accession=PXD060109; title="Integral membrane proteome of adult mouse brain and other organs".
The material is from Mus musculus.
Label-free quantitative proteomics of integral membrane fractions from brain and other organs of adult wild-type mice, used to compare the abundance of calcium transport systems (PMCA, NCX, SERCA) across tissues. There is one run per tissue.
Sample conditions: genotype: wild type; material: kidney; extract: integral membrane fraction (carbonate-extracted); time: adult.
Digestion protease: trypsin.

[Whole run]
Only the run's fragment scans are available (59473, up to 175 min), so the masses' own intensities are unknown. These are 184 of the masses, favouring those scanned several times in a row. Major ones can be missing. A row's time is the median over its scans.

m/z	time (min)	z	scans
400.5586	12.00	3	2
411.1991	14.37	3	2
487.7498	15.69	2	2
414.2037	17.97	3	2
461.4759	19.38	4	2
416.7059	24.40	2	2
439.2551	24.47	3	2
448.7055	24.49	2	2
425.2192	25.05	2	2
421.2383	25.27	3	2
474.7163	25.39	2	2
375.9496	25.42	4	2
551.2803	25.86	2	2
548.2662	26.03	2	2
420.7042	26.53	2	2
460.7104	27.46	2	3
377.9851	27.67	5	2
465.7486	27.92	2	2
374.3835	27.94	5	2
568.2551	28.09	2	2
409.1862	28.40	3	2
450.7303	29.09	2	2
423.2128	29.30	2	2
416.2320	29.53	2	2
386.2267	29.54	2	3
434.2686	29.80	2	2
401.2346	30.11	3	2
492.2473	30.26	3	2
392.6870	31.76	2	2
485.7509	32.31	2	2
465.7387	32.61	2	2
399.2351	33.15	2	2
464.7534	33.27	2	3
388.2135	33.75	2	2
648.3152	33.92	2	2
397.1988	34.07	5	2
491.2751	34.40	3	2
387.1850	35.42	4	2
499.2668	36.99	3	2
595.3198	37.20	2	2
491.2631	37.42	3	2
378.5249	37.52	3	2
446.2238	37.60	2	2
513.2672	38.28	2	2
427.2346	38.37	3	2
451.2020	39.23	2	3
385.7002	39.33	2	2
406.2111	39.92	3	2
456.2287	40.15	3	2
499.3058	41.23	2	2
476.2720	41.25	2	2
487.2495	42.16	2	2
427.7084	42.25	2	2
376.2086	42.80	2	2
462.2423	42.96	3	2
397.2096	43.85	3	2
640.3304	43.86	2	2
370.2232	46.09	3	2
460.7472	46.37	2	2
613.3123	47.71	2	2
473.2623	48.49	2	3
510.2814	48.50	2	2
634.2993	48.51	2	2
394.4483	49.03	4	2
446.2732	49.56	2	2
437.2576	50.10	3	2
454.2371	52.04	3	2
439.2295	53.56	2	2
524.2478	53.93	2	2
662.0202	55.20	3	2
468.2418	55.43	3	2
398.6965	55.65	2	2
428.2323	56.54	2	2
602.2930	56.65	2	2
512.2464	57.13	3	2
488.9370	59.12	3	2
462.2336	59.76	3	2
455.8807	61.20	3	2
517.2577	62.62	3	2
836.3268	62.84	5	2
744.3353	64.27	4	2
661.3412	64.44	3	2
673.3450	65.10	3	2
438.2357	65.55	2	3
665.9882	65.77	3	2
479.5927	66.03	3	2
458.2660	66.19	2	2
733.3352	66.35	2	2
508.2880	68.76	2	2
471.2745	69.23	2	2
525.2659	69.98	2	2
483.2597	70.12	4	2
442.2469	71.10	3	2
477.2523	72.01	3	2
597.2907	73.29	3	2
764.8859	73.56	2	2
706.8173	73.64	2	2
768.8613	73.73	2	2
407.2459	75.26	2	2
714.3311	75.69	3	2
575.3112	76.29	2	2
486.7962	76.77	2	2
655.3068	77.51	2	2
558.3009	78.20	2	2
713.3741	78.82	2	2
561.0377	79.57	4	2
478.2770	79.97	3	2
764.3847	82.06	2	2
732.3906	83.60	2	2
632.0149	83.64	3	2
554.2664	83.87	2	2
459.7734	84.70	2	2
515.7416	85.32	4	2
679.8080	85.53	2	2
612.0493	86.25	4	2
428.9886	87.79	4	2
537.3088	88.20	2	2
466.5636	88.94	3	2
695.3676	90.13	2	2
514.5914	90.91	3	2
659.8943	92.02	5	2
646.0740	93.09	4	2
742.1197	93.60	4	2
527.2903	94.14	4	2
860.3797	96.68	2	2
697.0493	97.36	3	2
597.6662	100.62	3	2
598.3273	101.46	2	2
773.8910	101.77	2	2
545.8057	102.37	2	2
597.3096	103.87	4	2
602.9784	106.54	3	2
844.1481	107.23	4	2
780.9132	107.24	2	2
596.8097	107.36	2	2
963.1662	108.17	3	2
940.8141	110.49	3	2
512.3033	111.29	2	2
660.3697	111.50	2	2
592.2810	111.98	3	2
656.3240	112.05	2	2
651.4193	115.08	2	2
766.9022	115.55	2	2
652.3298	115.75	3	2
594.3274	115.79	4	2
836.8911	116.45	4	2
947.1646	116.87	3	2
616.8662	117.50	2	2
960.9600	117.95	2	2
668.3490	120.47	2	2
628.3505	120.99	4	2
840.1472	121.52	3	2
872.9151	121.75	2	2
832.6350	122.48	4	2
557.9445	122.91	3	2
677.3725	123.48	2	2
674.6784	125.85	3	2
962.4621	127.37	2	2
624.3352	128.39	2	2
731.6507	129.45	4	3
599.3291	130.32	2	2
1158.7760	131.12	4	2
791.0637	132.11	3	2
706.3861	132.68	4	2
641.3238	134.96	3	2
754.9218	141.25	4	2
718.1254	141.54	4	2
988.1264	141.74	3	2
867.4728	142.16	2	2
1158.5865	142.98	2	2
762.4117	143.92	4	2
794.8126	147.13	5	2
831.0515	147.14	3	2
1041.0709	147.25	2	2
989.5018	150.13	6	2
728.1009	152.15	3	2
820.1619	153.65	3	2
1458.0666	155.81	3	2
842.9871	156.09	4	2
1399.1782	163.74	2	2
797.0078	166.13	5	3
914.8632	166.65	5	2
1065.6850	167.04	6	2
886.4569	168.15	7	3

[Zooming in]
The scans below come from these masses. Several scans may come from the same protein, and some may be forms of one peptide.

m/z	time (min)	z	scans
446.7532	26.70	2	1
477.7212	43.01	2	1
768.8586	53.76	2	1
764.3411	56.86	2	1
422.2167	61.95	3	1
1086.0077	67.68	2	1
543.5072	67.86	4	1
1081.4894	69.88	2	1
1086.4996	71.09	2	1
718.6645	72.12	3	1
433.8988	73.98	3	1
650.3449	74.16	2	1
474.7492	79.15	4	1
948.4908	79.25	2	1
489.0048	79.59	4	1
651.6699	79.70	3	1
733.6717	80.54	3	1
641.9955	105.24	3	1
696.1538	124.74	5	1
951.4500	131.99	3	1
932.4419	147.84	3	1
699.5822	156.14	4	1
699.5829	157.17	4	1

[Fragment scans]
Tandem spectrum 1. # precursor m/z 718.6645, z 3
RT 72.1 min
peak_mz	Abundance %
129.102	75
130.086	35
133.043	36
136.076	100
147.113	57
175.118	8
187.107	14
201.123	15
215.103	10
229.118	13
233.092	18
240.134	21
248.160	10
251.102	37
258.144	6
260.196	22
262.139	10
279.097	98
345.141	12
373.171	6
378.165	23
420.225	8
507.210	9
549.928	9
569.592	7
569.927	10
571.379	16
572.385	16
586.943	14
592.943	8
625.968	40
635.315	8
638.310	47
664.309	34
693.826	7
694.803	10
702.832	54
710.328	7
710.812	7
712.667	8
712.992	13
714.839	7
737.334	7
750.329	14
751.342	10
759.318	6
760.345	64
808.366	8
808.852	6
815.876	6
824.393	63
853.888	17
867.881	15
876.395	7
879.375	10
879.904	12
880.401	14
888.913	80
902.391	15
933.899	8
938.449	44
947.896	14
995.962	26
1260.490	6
Ions assigned:
147.11	y1
260.20	y2
420.23	y3
737.33	y6
808.37	y7
638.31	y11++
702.83	y12++
760.35	y13++
824.39	y14++
888.91	y15++
592.94	y15+++
938.45	y16++
625.97	y16+++
995.96	y17++
664.31	y17+++
279.10	b2
378.17	b3
507.21	b4
750.33	b6
879.38	b7
867.88	b15++
947.90	b16++
129.10	y1-H2O
130.09	y1-NH3
693.83	y12-H2O++
751.34	y13-H2O++
815.88	y14-NH3++
879.90	y15-H2O++
880.40	y15-NH3++
251.10	a2
712.67	p-H2O+++
712.99	p-NH3+++
187.11	DV-CO internal
201.12	VE-CO internal
215.10	DV internal
229.12	VE internal
240.13	EK-H2O internal
258.14	EK internal
373.17	EKD internal
133.04	immonium C(cam)
136.08	immonium Y
Candidate: YDVEKDEPVRDAN(-17.03)GYC(+57.02)IK, 70%
Protein: Long-chain fatty acid transport protein 2 (Slc27a2, O35488), if the peptide is right

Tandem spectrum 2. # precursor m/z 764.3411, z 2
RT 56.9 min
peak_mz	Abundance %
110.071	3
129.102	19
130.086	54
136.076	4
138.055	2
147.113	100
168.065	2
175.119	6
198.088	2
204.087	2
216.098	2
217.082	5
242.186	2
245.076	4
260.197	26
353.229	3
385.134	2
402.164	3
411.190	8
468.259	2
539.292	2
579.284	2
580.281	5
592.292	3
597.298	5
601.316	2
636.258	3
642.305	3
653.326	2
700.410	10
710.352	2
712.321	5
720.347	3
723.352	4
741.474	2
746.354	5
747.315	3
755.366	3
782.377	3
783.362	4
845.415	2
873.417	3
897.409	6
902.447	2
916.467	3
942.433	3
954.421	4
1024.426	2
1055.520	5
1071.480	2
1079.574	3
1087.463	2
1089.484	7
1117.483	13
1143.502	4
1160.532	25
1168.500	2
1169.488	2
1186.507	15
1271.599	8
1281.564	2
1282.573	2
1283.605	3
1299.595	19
Ions assigned:
147.11	y1
260.20	y2
411.19	y3
1283.61	y11
642.31	y11++
245.08	b2
597.30	b5
712.32	b6
783.36	b7
897.41	b8
954.42	b9
1117.48	b10
129.10	y1-H2O
130.09	y1-NH3
242.19	y2-H2O
579.28	b5-H2O
580.28	b5-NH3
217.08	a2
755.37	a7
353.23	PVR internal
539.29	PVRDA internal
136.08	immonium Y
Candidate: DEPVRDANGYC(+47.98)IK, 90%
Protein: Long-chain fatty acid transport protein 2 (Slc27a2, O35488)

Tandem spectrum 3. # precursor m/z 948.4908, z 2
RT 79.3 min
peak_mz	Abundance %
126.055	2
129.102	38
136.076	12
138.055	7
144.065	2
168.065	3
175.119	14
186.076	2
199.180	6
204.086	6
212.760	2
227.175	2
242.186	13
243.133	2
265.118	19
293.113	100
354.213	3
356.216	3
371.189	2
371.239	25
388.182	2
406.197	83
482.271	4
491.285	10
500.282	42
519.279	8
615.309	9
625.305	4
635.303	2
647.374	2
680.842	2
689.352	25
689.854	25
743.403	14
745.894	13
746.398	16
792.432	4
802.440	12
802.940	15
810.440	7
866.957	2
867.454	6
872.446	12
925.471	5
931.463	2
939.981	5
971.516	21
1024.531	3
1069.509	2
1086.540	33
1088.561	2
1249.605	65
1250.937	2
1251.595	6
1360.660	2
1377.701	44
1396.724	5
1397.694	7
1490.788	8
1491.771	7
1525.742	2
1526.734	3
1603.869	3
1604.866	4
Ions assigned:
175.12	y1
371.24	y3
500.28	y4
615.31	y5
743.40	y6
872.45	y7
971.52	y8
1086.54	y9
1249.61	y10
625.31	y10++
1377.70	y11
689.35	y11++
1490.79	y12
745.89	y12++
1603.87	y13
802.44	y13++
866.96	y14++
293.11	b2
406.20	b3
519.28	b4
647.37	b5
810.44	b6
925.47	b7
1024.53	b8
1525.74	b12
354.21	y3-NH3
482.27	y4-H2O
1069.51	y9-NH3
680.84	y11-NH3++
792.43	b6-H2O
689.85	b11-H2O++
265.12	a2
491.29	a4
939.98	p-NH3++
199.18	LI-CO internal
227.18	LI internal
242.19	IK internal
243.13	EL internal
356.22	ELI internal
136.08	immonium Y
746.40	y12++ M+1
802.94	y13++ M+1
1526.73	b12 M+1
1604.87	y13 M+1
Candidate: YELIKYDVEKDEPVR, 99%
Protein: Long-chain fatty acid transport protein 2 (Slc27a2, O35488)

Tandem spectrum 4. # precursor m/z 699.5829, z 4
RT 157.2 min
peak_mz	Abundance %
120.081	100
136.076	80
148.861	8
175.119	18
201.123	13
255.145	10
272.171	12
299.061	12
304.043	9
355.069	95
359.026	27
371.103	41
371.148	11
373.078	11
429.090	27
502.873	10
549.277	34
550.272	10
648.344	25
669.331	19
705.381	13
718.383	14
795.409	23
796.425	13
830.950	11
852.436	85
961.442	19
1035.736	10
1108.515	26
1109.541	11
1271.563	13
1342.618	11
Ions assigned:
175.12	y1
272.17	y2
549.28	y4
648.34	y5
795.41	y6
852.44	y7
669.33	b6
961.44	b8
1108.52	b9
1271.56	b10
1342.62	b11
255.15	y2-NH3
120.08	immonium F
136.08	immonium Y
Candidate: FGDIHVYEFYASTEGNIGFVNYPR, 90%
Protein: Long-chain fatty acid transport protein 2 (Slc27a2, O35488)

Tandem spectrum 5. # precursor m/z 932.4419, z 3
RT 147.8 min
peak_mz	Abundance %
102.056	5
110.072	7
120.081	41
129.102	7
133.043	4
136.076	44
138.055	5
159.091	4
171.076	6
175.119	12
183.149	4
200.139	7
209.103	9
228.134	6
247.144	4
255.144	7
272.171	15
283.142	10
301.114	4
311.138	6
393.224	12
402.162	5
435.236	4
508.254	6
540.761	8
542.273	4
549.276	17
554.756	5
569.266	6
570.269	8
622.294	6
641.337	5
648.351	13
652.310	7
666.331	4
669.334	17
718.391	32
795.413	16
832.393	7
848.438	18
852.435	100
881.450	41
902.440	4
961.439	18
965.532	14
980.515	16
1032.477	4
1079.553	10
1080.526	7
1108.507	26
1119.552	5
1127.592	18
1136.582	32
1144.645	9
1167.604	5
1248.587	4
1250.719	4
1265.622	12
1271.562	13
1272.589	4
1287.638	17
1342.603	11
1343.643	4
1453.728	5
Same neutral mass as scan 4, at another charge, but 9 min earlier. The peaks in common include scan 4's b10, b11, y1, y2, y4, y5, y6 and y7.
Ions assigned:
175.12	y1
272.17	y2
435.24	y3
549.28	y4
648.35	y5
795.41	y6
852.44	y7
965.53	y8
1079.55	y9
1136.58	y10
1265.62	y11
570.27	b5
669.33	b6
832.39	b7
961.44	b8
1108.51	b9
554.76	b9++
1271.56	b10
1342.60	b11
255.14	y2-NH3
1119.55	y10-NH3
1248.59	y11-NH3
542.27	a5
641.34	a6
200.14	NI-CO internal
228.13	NI internal
247.14	FV internal
301.11	EGN internal
402.16	TEGN internal
102.06	immonium E
110.07	immonium H
120.08	immonium F
136.08	immonium Y
Candidate: FGDIHVYEFYASTEGNIGFVNYPR, 99%
Protein: Long-chain fatty acid transport protein 2 (Slc27a2, O35488)
Further peaks fit a co-eluting peptide: YFAGNLASGGAAGATSLC(+57.02)FVYPLDFAR (3+, m/z 932.79): b2 311.14, y3 393.22, y4 508.25, y6 718.39, y7 881.45, y8 980.52, y9 1127.59

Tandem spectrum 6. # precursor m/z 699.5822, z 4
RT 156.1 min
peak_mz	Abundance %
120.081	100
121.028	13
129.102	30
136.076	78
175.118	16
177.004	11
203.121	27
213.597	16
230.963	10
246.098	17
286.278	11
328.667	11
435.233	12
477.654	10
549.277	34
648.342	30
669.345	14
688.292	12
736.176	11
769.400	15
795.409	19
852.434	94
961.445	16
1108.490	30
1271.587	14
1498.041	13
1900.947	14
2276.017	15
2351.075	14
The same precursor as scan 4. Shared peaks include that scan's b8, b9, b10, y1, y4, y5, y6 and y7.
Ions assigned:
175.12	y1
435.23	y3
549.28	y4
648.34	y5
795.41	y6
852.43	y7
669.35	b6
961.45	b8
1108.49	b9
1271.59	b10
120.08	immonium F
136.08	immonium Y
Candidate: FGDIHVYEFYASTEGNIGFVNYPR, 90%
Protein: Long-chain fatty acid transport protein 2 (Slc27a2, O35488)

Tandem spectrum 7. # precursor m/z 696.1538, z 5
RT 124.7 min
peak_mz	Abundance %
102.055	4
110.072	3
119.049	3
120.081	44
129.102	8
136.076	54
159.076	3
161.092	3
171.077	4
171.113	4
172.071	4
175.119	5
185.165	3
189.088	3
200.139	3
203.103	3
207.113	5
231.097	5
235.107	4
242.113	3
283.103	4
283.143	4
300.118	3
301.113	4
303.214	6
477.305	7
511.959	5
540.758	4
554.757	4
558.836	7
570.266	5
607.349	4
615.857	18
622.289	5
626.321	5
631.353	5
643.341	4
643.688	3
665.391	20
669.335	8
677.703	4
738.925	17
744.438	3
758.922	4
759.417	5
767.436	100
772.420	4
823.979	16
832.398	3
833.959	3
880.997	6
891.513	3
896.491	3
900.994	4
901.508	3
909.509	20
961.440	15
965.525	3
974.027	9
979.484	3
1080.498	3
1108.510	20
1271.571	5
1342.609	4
Relative to scan 5, the neutral mass is about 681.43 Da heavier. Recurring here: scan 5's b6, b7, b8, b9, b9++, b10, b11 and y1.
Ions assigned:
175.12	y1
477.31	y9++
558.84	y10++
615.86	y11++
665.39	y12++
738.93	y13++
767.44	y14++
511.96	y14+++
823.98	y15++
881.00	y16++
909.51	y17++
974.03	y18++
570.27	b5
669.34	b6
832.40	b7
961.44	b8
1108.51	b9
554.76	b9++
1271.57	b10
1342.61	b11
607.35	y11-NH3++
758.92	y14-NH3++
900.99	y17-NH3++
965.53	y18-NH3++
159.08	AS internal
161.09	ST-CO internal
171.08	ST-H2O internal
171.11	IG internal
172.07	GN internal
189.09	ST internal
203.10	TE-CO internal
207.11	YA-CO internal
231.10	TE internal
235.11	YA internal
283.10	EGN-H2O internal
301.11	EGN internal
102.06	immonium E
110.07	immonium H
120.08	immonium F
136.08	immonium Y
759.42	y14-NH3++ M+1
Candidate: FGDIHVYEFYASTEGNIGFVNYPRKIGAVGR, 99%
Protein: Long-chain fatty acid transport protein 2 (Slc27a2, O35488)

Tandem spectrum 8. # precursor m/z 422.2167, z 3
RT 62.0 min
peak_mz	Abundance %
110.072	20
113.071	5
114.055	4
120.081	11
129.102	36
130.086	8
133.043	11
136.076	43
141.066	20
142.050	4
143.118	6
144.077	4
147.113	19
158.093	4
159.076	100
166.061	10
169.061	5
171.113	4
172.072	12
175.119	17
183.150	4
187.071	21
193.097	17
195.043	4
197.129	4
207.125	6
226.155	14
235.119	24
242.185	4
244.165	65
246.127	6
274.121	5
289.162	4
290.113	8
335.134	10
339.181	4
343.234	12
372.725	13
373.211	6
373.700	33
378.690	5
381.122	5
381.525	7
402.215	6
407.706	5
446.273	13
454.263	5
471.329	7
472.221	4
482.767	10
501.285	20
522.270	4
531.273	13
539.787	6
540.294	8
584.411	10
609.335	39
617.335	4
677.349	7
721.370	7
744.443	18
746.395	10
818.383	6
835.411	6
Ions assigned:
147.11	y1
244.17	y2
343.23	y3
471.33	y4
584.41	y5
744.44	y6
372.73	y6++
482.77	y8++
539.79	y9++
187.07	b2
129.10	y1-H2O
130.09	y1-NH3
226.16	y2-H2O
531.27	y9-NH3++
169.06	b2-H2O
159.08	a2
144.08	NG-CO internal
172.07	NG internal
197.13	VP internal
242.19	IK internal
246.13	C(+57.02)I-CO internal
274.12	C(+57.02)I internal
335.13	NGY internal
381.12	GYC(+57.02) internal
402.22	C(+57.02)IK internal
501.29	C(+57.02)IKV internal
133.04	immonium C(cam)
136.08	immonium Y
Candidate: DANGYC(+57.02)IKVPK, 99%
Protein: Long-chain fatty acid transport protein 2 (Slc27a2, O35488)

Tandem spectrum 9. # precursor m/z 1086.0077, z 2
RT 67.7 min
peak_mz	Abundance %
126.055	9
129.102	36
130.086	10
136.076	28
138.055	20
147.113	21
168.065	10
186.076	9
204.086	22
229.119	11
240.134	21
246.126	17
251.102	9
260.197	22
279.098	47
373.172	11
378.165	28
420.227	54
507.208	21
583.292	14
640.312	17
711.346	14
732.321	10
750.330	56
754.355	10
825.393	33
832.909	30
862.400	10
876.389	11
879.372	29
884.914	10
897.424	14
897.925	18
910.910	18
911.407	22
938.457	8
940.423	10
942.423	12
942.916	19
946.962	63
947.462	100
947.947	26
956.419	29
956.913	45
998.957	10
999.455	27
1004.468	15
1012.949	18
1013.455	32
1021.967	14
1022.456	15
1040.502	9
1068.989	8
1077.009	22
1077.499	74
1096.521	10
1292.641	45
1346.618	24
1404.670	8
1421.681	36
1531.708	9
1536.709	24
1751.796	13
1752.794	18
Ions assigned:
147.11	y1
260.20	y2
420.23	y3
583.29	y4
640.31	y5
754.36	y6
825.39	y7
940.42	y8
1096.52	y9
1292.64	y11
1421.68	y12
711.35	y12++
1536.71	y13
832.91	y14++
897.42	y15++
946.96	y16++
1004.47	y17++
279.10	b2
378.17	b3
507.21	b4
750.33	b6
879.37	b7
1346.62	b11
1531.71	b13
1751.80	b15
876.39	b15++
956.42	b16++
1012.95	b17++
129.10	y1-H2O
130.09	y1-NH3
1404.67	y12-NH3
938.46	y16-NH3++
732.32	b6-H2O
251.10	a2
1077.01	p-H2O++
1077.50	p-NH3++
229.12	VE internal
373.17	EKD internal
136.08	immonium Y
897.93	y15++ M+1
947.46	y16++ M+1
956.91	b16++ M+1
1013.46	b17++ M+1
1752.79	b15 M+1
Candidate: YDVEKDEPVRDANGYC(+57.02)IK, 99%
Protein: Long-chain fatty acid transport protein 2 (Slc27a2, O35488)

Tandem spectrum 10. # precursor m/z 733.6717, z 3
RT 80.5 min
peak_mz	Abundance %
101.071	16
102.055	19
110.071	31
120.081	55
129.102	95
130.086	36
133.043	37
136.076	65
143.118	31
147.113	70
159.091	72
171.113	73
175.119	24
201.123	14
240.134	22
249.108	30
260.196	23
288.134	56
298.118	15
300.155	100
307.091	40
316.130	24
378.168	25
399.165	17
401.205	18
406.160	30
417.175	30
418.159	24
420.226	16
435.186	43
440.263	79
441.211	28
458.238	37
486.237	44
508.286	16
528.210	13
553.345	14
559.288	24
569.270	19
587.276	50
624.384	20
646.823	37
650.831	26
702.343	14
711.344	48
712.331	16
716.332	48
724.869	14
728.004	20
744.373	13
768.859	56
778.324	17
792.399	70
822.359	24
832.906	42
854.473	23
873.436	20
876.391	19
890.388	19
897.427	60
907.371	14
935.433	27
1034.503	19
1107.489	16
Relative to scan 9, this peptide measures about 27.99 Da heavier. Recurring here: that scan's y1, y2, y3, y12++, y14++ and y15++. Shifted by that mass, divided by the ion's charge: scan 9's b2 to 307.09, b3 to 406.16, b6 to 778.32, b7 to 907.37, b15++ to 890.39.
Ions assigned:
147.11	y1
260.20	y2
420.23	y3
646.82	y11++
711.34	y12++
768.86	y13++
832.91	y14++
897.43	y15++
307.09	b2
406.16	b3
778.32	b6
907.37	b7
890.39	b15++
129.10	y1-H2O
130.09	y1-NH3
702.34	y12-H2O++
378.17	a3
102.06	immonium E
133.04	immonium C(cam)
136.08	immonium Y
Candidate: (+27.99)-YDVEKDEPVRDANGYC(+57.02)IK, 80%
Protein: Long-chain fatty acid transport protein 2 (Slc27a2, O35488), if the peptide is right

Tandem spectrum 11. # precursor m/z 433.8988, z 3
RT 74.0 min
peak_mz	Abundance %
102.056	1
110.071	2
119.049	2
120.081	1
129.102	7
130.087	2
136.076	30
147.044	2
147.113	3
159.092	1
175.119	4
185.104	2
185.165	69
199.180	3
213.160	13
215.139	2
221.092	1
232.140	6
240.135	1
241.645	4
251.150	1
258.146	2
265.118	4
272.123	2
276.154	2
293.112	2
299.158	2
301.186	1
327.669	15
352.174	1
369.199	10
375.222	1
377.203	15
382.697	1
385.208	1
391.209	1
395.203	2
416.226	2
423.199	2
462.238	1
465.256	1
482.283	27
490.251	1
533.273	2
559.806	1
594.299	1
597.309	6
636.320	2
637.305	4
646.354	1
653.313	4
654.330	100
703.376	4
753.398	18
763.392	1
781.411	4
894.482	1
Relative to scan 3, the neutral mass is about 596.29 Da lighter. The peaks in common include that scan's b2. Moved by the same mass: that scan's y6 to 147.11 (y1 here), y7 to 276.15 (y2 here), y8 to 375.22 (y3 here), y9 to 490.25 (y4 here), y10 to 653.31 (y5 here).
Ions assigned:
147.11	y1
276.15	y2
375.22	y3
490.25	y4
653.31	y5
781.41	y6
391.21	y6++
894.48	y7
293.11	b2
129.10	y1-H2O
130.09	y1-NH3
258.15	y2-H2O
763.39	y6-H2O
382.70	y6-NH3++
559.81	y9-H2O++
265.12	a2
102.06	immonium E
136.08	immonium Y
Candidate: YELIKYDVEK, 99%
Protein: Long-chain fatty acid transport protein 2 (Slc27a2, O35488)

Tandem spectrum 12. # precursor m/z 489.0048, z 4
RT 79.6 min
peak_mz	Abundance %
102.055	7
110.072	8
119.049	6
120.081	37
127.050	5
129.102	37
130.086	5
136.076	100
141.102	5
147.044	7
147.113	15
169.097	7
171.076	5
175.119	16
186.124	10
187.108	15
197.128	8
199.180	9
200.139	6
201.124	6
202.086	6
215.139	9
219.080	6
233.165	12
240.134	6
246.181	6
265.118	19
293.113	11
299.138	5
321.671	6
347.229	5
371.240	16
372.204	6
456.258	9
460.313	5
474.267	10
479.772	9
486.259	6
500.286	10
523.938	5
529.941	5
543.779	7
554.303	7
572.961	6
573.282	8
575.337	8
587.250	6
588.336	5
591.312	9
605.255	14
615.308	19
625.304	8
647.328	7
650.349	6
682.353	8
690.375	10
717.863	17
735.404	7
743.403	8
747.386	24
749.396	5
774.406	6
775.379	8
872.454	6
Against scan 3, this peptide measures about 57.02 Da heavier. Shared peaks include that scan's b2, y1, y3, y4, y5, y6, y7 and y10++. Moved by the same mass, divided by the ion's charge: scan 3's y11++ to 717.86, y12++ to 774.41.
Ions assigned:
175.12	y1
371.24	y3
186.12	y3++
500.29	y4
615.31	y5
743.40	y6
372.20	y6++
872.45	y7
486.26	y8++
543.78	y9++
625.30	y10++
717.86	y11++
774.41	y12++
554.30	y13+++
293.11	b2
265.12	a2
102.06	immonium E
136.08	immonium Y
Candidate: YELIK(+57.02)YDVEKDEPVR, 90%
Protein: Long-chain fatty acid transport protein 2 (Slc27a2, O35488)

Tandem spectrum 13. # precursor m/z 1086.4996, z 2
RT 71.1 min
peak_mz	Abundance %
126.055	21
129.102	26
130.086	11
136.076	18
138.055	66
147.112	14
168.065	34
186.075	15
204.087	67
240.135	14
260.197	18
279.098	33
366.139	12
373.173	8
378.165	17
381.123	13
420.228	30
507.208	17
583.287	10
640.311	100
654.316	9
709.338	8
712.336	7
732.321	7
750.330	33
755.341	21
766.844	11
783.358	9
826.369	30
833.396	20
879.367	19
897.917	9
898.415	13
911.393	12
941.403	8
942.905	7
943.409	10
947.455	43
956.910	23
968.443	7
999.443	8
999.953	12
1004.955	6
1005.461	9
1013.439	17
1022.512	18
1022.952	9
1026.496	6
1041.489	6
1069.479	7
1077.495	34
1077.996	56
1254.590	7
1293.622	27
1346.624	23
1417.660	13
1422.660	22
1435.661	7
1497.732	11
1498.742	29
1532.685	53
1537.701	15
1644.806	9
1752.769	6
Compared with scan 9, the neutral mass is about 0.98 Da heavier. Recurring here: scan 9's b6, b7, b11, y1, y2, y3, y4 and y5. Shifted by that mass, divided by the ion's charge: scan 9's b13 to 1532.69, b15 to 1752.77, b16++ to 956.91, b17++ to 1013.44, y6 to 755.34.
Ions assigned:
147.11	y1
260.20	y2
420.23	y3
583.29	y4
640.31	y5
755.34	y6
826.37	y7
941.40	y8
1293.62	y11
1422.66	y12
1537.70	y13
833.40	y14++
897.92	y15++
947.46	y16++
1004.96	y17++
279.10	b2
378.17	b3
507.21	b4
750.33	b6
879.37	b7
1346.62	b11
1417.66	b12
709.34	b12++
1532.69	b13
766.84	b13++
1752.77	b15
956.91	b16++
1013.44	b17++
129.10	y1-H2O
130.09	y1-NH3
732.32	b6-H2O
1077.50	p-H2O++
1078.00	p-NH3++
373.17	EKD internal
381.12	GYC(+57.02) internal
654.32	PVRDAN(+0.98) internal
136.08	immonium Y
898.42	y15++ M+1
1005.46	y17++ M+1
Candidate: YDVEKDEPVRDAN(+0.98)GYC(+57.02)IK, 99%
Protein: Long-chain fatty acid transport protein 2 (Slc27a2, O35488)

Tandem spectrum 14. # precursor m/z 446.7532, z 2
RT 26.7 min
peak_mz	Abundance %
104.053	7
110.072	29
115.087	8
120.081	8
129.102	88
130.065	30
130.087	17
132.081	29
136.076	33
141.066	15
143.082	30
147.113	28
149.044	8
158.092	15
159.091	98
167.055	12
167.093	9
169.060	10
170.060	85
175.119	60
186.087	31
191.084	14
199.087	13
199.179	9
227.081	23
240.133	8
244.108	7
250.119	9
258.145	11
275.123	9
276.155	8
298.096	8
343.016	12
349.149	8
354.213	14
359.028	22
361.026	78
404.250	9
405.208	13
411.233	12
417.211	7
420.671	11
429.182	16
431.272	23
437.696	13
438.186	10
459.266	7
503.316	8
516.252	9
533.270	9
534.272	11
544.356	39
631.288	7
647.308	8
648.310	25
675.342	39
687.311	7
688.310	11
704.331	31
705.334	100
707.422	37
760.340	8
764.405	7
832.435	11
Ions assigned:
147.11	y1
431.27	y3
544.36	y4
707.42	y5
354.21	y5++
411.23	y6++
186.09	b2
349.15	b3
129.10	y1-H2O
130.09	y1-NH3
169.06	b2-NH3
158.09	a2
136.08	immonium Y
Candidate: ANYLQRK, 98%
Protein: Long-chain fatty acid transport protein 2 (Slc27a2, O35488)
Further peaks fit a co-eluting peptide: WGNQTER (2+, m/z 445.71): y1 175.12, b2 244.11, y3 405.21, y4 533.27, y5 647.31, y6 704.33

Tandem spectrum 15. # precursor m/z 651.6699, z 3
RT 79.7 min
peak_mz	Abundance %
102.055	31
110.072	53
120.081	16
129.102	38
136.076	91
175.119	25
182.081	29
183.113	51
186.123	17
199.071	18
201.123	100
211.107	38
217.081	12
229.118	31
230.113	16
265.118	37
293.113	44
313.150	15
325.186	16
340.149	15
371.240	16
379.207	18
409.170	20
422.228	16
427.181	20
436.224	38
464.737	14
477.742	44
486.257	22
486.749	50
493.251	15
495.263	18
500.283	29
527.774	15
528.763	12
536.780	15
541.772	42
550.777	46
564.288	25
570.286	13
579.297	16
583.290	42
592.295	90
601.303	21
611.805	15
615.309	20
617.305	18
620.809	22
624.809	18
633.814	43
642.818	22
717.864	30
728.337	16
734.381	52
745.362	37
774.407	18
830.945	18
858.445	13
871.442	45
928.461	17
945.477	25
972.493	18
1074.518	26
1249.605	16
The same neutral mass as scan 12, in a different charge state and at about the same time. Recurring here: that scan's y1, y3, y3++, y4, y5, y8++, y11++ and y12++.
Ions assigned:
175.12	y1
371.24	y3
186.12	y3++
500.28	y4
615.31	y5
486.26	y8++
1249.61	y10
717.86	y11++
774.41	y12++
830.95	y13++
293.11	b2
477.74	y8-NH3++
265.12	a2
102.06	immonium E
136.08	immonium Y
Candidate: YELIK(+57.02)YDVEKDEPVR, 85%
Protein: Long-chain fatty acid transport protein 2 (Slc27a2, O35488)

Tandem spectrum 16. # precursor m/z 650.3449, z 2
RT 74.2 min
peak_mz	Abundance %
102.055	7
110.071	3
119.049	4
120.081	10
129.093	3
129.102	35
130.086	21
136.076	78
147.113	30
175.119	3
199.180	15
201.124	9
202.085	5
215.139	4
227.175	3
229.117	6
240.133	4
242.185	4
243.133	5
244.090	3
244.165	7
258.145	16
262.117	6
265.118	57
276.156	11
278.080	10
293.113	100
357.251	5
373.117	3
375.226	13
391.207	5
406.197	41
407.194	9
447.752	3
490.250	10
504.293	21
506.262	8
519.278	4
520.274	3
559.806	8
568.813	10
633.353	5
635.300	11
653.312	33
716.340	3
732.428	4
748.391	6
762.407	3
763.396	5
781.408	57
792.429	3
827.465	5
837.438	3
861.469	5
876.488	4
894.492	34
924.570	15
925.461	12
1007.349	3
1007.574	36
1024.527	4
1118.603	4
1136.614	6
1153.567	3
The same neutral mass as scan 11, at another charge and at about the same time. The peaks in common include that scan's y1, y2, y3, y4, y5, y6, y6++ and y7.
Ions assigned:
147.11	y1
276.16	y2
375.23	y3
490.25	y4
653.31	y5
781.41	y6
391.21	y6++
894.49	y7
447.75	y7++
1007.57	y8
504.29	y8++
1136.61	y9
568.81	y9++
293.11	b2
406.20	b3
519.28	b4
925.46	b7
1024.53	b8
1153.57	b9
129.10	y1-H2O
130.09	y1-NH3
258.15	y2-H2O
635.30	y5-H2O
763.40	y6-H2O
876.49	y7-H2O
1118.60	y9-H2O
559.81	y9-H2O++
792.43	b6-H2O
265.12	a2
199.18	LI-CO internal
201.12	VE-CO internal
215.14	EL-CO internal
227.18	LI internal
229.12	VE internal
242.19	IK internal
243.13	EL internal
407.19	KYD internal
506.26	KYDV internal
520.27	IKYD internal
102.06	immonium E
136.08	immonium Y
Candidate: YELIKYDVEK, 99%
Protein: Long-chain fatty acid transport protein 2 (Slc27a2, O35488)

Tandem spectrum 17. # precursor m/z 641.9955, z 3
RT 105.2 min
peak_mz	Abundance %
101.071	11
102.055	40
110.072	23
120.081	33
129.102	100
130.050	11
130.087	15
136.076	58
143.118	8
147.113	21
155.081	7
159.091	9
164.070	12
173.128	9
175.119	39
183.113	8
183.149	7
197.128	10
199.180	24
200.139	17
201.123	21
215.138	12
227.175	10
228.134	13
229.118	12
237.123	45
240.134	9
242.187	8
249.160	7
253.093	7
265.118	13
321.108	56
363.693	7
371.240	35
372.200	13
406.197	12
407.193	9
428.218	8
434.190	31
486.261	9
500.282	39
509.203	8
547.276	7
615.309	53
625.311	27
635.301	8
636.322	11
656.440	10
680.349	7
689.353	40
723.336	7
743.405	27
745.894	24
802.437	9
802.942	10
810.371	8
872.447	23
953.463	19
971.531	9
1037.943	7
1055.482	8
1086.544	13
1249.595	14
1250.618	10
Against scan 3, this peptide measures about 28.00 Da heavier. Shared peaks include that scan's y6, y7, y9, y10, y10++, y11++, y12++ and y13++. Moved by the same mass: scan 3's b2 to 321.11, b3 to 434.19, b4 to 547.28, b7 to 953.46.
Ions assigned:
175.12	y1
371.24	y3
500.28	y4
615.31	y5
743.41	y6
872.45	y7
486.26	y8++
1086.54	y9
1249.60	y10
625.31	y10++
689.35	y11++
745.89	y12++
802.44	y13++
321.11	b2
434.19	b3
547.28	b4
953.46	b7
363.69	y6-NH3++
428.22	y7-NH3++
680.35	y11-H2O++
164.07	a1
406.20	a3
636.32	p-NH3+++
197.13	PV internal
199.18	LI-CO internal
201.12	VE-CO internal
227.18	LI internal
229.12	VE internal
242.19	IK internal
407.19	KYD internal
102.06	immonium E
136.08	immonium Y
802.94	y13++ M+1
Candidate: (+27.99)-YELIKYDVEKDEPVR, 80%
Protein: Long-chain fatty acid transport protein 2 (Slc27a2, O35488), if the peptide is right

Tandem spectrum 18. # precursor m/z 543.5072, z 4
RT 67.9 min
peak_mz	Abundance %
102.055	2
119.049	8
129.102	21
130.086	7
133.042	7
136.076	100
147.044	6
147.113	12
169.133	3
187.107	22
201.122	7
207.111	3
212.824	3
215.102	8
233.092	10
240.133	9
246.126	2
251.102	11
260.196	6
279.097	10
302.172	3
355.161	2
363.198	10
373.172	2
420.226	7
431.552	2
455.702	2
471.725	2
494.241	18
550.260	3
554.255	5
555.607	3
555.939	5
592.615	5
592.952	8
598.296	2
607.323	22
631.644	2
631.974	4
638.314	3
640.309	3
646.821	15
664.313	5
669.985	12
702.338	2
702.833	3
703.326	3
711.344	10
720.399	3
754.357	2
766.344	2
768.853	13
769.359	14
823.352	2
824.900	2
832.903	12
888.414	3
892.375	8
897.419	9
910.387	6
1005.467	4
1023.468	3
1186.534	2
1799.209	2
Same neutral mass as scan 9, in a different charge state and at about the same time. Recurring here: that scan's y1, y2, y3, y5, y6, y12++, y14++ and y15++.
Ions assigned:
147.11	y1
260.20	y2
420.23	y3
640.31	y5
754.36	y6
598.30	y10++
646.82	y11++
431.55	y11+++
711.34	y12++
768.85	y13++
832.90	y14++
555.61	y14+++
897.42	y15++
631.64	y16+++
669.99	y17+++
279.10	b2
766.34	b13++
129.10	y1-H2O
130.09	y1-NH3
638.31	y11-NH3++
702.34	y12-H2O++
702.83	y12-NH3++
888.41	y15-H2O++
251.10	a2
187.11	DV-CO internal
215.10	DV internal
355.16	EKD-H2O internal
373.17	EKD internal
102.06	immonium E
133.04	immonium C(cam)
136.08	immonium Y
555.94	y14+++ M+1
631.97	y16+++ M+1
769.36	y13++ M+1
Candidate: YDVEKDEPVRDANGYC(+57.02)IK, 99%
Protein: Long-chain fatty acid transport protein 2 (Slc27a2, O35488)

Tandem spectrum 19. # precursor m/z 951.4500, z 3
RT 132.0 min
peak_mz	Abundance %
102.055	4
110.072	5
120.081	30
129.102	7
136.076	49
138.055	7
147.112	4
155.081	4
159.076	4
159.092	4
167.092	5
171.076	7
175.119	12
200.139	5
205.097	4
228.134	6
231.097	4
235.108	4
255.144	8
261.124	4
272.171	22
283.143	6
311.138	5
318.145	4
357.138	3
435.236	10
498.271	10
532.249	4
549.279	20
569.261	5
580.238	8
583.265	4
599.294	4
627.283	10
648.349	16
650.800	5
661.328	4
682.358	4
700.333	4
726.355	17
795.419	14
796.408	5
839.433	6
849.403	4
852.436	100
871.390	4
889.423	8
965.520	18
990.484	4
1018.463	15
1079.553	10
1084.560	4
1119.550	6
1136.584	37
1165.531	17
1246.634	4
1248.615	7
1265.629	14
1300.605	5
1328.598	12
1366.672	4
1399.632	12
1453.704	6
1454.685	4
Relative to scan 5, the neutral mass is about 57.02 Da heavier. The peaks in common include scan 5's y4, y5, y6, y7, y8, y9, y10 and y11. Moved by the same mass: scan 5's b5 to 627.28, b6 to 726.36, b7 to 889.42, b8 to 1018.46, b9 to 1165.53.
Ions assigned:
175.12	y1
272.17	y2
435.24	y3
549.28	y4
648.35	y5
795.42	y6
852.44	y7
965.52	y8
1079.55	y9
1136.58	y10
1265.63	y11
1366.67	y12
1453.70	y13
205.10	b2
627.28	b5
726.36	b6
889.42	b7
1018.46	b8
1165.53	b9
583.27	b9++
1328.60	b10
1399.63	b11
255.14	y2-NH3
532.25	y4-NH3
1119.55	y10-NH3
1248.62	y11-NH3
599.29	a5
1300.61	a10
159.08	AS internal
200.14	NI-CO internal
228.13	NI internal
231.10	TE internal
235.11	YA internal
261.12	YP internal
283.14	FY-CO internal
311.14	FY internal
102.06	immonium E
110.07	immonium H
120.08	immonium F
136.08	immonium Y
Candidate: FGDIH(+57.02)VYEFYASTEGNIGFVNYPR, 55% / FGD(+57.02)IHVYEFYASTEGNIGFVNYPR, 10%
Protein: Long-chain fatty acid transport protein 2 (Slc27a2, O35488), if the peptide is right

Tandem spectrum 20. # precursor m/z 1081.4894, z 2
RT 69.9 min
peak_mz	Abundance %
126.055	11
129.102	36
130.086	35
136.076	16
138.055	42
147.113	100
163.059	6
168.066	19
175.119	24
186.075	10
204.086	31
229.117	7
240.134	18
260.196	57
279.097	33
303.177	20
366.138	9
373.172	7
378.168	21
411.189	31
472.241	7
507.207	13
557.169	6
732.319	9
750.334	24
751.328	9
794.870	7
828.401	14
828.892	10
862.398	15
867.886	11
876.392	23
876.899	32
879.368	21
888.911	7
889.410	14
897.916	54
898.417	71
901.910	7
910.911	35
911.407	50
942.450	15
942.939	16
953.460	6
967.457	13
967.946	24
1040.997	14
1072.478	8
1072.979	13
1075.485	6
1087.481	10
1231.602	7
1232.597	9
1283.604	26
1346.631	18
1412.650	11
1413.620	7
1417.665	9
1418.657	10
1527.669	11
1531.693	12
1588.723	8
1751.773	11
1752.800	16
Relative to scan 18, the neutral mass is about 9.04 Da lighter. The peaks in common include that scan's b2, y1 and y2. Shifted by that mass, divided by the ion's charge: scan 18's y3 to 411.19, y14++ to 828.40.
Ions assigned:
147.11	y1
260.20	y2
411.19	y3
1087.48	y9
1283.60	y11
1412.65	y12
1527.67	y13
828.40	y14++
942.45	y16++
279.10	b2
378.17	b3
507.21	b4
750.33	b6
879.37	b7
1075.49	b9
1231.60	b10
1346.63	b11
1417.67	b12
1531.69	b13
1588.72	b14
794.87	b14++
1751.77	b15
876.39	b15++
129.10	y1-H2O
130.09	y1-NH3
732.32	b6-H2O
867.89	b15-NH3++
1072.48	p-H2O++
1072.98	p-NH3++
229.12	VE internal
373.17	EKD internal
472.24	DVEK internal
136.08	immonium Y
876.90	b15++ M+1
1232.60	b10 M+1
1418.66	b12 M+1
Candidate: YDVEKDEPVRDANGYC(+47.98)IK, 90%
Protein: Long-chain fatty acid transport protein 2 (Slc27a2, O35488)

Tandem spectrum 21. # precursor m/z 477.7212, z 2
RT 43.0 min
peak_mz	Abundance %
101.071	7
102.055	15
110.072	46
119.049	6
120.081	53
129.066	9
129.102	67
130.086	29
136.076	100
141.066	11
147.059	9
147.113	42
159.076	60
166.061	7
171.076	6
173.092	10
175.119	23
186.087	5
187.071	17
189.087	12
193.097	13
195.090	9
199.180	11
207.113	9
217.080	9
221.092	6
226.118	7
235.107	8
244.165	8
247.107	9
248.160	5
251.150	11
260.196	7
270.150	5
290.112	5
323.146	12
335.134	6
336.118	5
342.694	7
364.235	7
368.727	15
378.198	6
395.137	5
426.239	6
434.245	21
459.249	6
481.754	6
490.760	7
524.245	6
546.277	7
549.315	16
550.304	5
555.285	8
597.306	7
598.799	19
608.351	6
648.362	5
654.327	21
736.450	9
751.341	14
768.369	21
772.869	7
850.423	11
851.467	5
Against scan 8, the neutral mass is about 310.20 Da lighter. Shared peaks include that scan's b2 and y1. Moved by the same mass: scan 8's y6 to 434.25 (y3 here).
Ions assigned:
147.11	y1
260.20	y2
434.25	y3
597.31	y4
654.33	y5
768.37	y6
187.07	b2
129.10	y1-H2O
130.09	y1-NH3
751.34	y6-NH3
159.08	a2
335.13	NGY internal
395.14	GYC(+71.04) internal
136.08	immonium Y
Candidate: DANGYC(+71.04)IK, 90%
Protein: Long-chain fatty acid transport protein 2 (Slc27a2, O35488)

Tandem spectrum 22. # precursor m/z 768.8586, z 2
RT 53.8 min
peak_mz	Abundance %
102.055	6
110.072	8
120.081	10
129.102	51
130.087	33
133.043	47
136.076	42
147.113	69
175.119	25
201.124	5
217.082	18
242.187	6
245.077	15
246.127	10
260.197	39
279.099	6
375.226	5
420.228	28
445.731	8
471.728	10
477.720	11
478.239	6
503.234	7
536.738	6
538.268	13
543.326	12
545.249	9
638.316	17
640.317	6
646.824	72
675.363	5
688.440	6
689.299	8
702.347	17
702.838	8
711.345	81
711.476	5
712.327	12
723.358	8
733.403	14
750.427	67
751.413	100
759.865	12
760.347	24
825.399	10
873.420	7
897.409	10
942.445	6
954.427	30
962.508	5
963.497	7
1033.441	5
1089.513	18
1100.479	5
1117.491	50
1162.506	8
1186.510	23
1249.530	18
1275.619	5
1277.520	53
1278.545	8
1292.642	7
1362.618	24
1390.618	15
Against scan 2, the neutral mass is about 9.04 Da heavier. Shared peaks include that scan's b2, b6, b8, b9, b10, y1 and y2. Moved by the same mass, divided by the ion's charge: that scan's y3 to 420.23, y11 to 1292.64, y11++ to 646.82.
Ions assigned:
147.11	y1
260.20	y2
420.23	y3
640.32	y5
825.40	y7
1292.64	y11
646.82	y11++
711.35	y12++
245.08	b2
712.33	b6
897.41	b8
954.43	b9
477.72	b9++
1117.49	b10
1277.52	b11
1390.62	b12
129.10	y1-H2O
130.09	y1-NH3
242.19	y2-H2O
1275.62	y11-NH3
638.32	y11-NH3++
702.35	y12-H2O++
702.84	y12-NH3++
217.08	a2
1249.53	a11
1362.62	a12
760.35	p-NH3++
102.06	immonium E
133.04	immonium C(cam)
136.08	immonium Y
Candidate: DEPVRDANGYC(+57.02)IK, 99%
Protein: Long-chain fatty acid transport protein 2 (Slc27a2, O35488)

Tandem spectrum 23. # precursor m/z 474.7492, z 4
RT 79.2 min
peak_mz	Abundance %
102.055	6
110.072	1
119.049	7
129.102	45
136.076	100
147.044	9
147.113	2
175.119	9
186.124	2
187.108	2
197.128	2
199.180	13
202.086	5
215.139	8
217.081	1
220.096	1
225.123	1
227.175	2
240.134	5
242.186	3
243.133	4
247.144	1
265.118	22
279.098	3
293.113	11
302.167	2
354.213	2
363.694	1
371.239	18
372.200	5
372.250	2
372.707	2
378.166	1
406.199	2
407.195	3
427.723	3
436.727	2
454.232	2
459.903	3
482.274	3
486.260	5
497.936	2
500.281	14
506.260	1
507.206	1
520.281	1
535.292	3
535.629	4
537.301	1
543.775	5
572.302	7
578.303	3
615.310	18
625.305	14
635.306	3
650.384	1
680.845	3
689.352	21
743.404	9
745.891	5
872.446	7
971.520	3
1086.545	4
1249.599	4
Same neutral mass as scan 3, at another charge and at about the same time. Shared peaks include scan 3's y6, y7, y8, y9, y10, y10++, y11++ and y12++.
Ions assigned:
175.12	y1
371.24	y3
186.12	y3++
500.28	y4
615.31	y5
743.40	y6
372.20	y6++
872.45	y7
436.73	y7++
971.52	y8
486.26	y8++
1086.55	y9
543.78	y9++
1249.60	y10
625.31	y10++
689.35	y11++
459.90	y11+++
745.89	y12++
535.29	y13+++
578.30	y14+++
293.11	b2
406.20	b3
354.21	y3-NH3
482.27	y4-H2O
363.69	y6-NH3++
427.72	y7-H2O++
680.85	y11-NH3++
454.23	b7-H2O++
265.12	a2
197.13	PV internal
199.18	LI-CO internal
215.14	EL-CO internal
225.12	EL-H2O internal
227.18	LI internal
242.19	IK internal
243.13	EL internal
279.10	YD internal
378.17	YDV internal
407.20	KYD internal
506.26	KYDV internal
507.21	YDVE internal
102.06	immonium E
136.08	immonium Y
535.63	y13+++ M+1
Candidate: YELIKYDVEKDEPVR, 99%
Protein: Long-chain fatty acid transport protein 2 (Slc27a2, O35488)

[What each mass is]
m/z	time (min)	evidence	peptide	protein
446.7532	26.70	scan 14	ANYLQRK	Slc27a2
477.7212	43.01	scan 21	DANGYC(+71.04)IK	Slc27a2
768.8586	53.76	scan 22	DEPVRDANGYC(+57.02)IK	Slc27a2
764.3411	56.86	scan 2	DEPVRDANGYC(+47.98)IK	Slc27a2
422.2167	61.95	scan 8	DANGYC(+57.02)IKVPK	Slc27a2
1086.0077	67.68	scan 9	YDVEKDEPVRDANGYC(+57.02)IK	Slc27a2
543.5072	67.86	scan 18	YDVEKDEPVRDANGYC(+57.02)IK	Slc27a2
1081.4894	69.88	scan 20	YDVEKDEPVRDANGYC(+47.98)IK	Slc27a2
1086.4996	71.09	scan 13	YDVEKDEPVRDAN(+0.98)GYC(+57.02)IK	Slc27a2
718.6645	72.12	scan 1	YDVEKDEPVRDAN(-17.03)GYC(+57.02)IK (uncertain)	Slc27a2, if the peptide is right
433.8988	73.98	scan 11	YELIKYDVEK	Slc27a2
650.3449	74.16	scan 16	YELIKYDVEK	Slc27a2
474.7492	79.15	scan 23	YELIKYDVEKDEPVR	Slc27a2
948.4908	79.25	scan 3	YELIKYDVEKDEPVR	Slc27a2
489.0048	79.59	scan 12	YELIK(+57.02)YDVEKDEPVR	Slc27a2
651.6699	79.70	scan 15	YELIK(+57.02)YDVEKDEPVR	Slc27a2
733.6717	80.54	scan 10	(+27.99)-YDVEKDEPVRDANGYC(+57.02)IK (uncertain)	Slc27a2, if the peptide is right
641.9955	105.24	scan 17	(+27.99)-YELIKYDVEKDEPVR (uncertain)	Slc27a2, if the peptide is right
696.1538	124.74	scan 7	FGDIHVYEFYASTEGNIGFVNYPRKIGAVGR	Slc27a2
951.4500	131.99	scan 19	FGDIH(+57.02)VYEFYASTEGNIGFVNYPR (uncertain)	Slc27a2, if the peptide is right
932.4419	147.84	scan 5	FGDIHVYEFYASTEGNIGFVNYPR	Slc27a2
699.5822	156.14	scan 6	FGDIHVYEFYASTEGNIGFVNYPR	Slc27a2
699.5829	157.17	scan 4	FGDIHVYEFYASTEGNIGFVNYPR	Slc27a2

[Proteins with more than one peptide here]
- Scans 2, 3, 4, 5, 6, 7, 8, 9, 11, 12, 13, 14, 15, 16, 18, 20, 21, 22 and 23: 9 peptides of Long-chain fatty acid transport protein 2 (Slc27a2, O35488). These scans cover residues 353-390 and 394-419 of its 620 residues. Scans 1, 10, 17 and 19 may belong here too.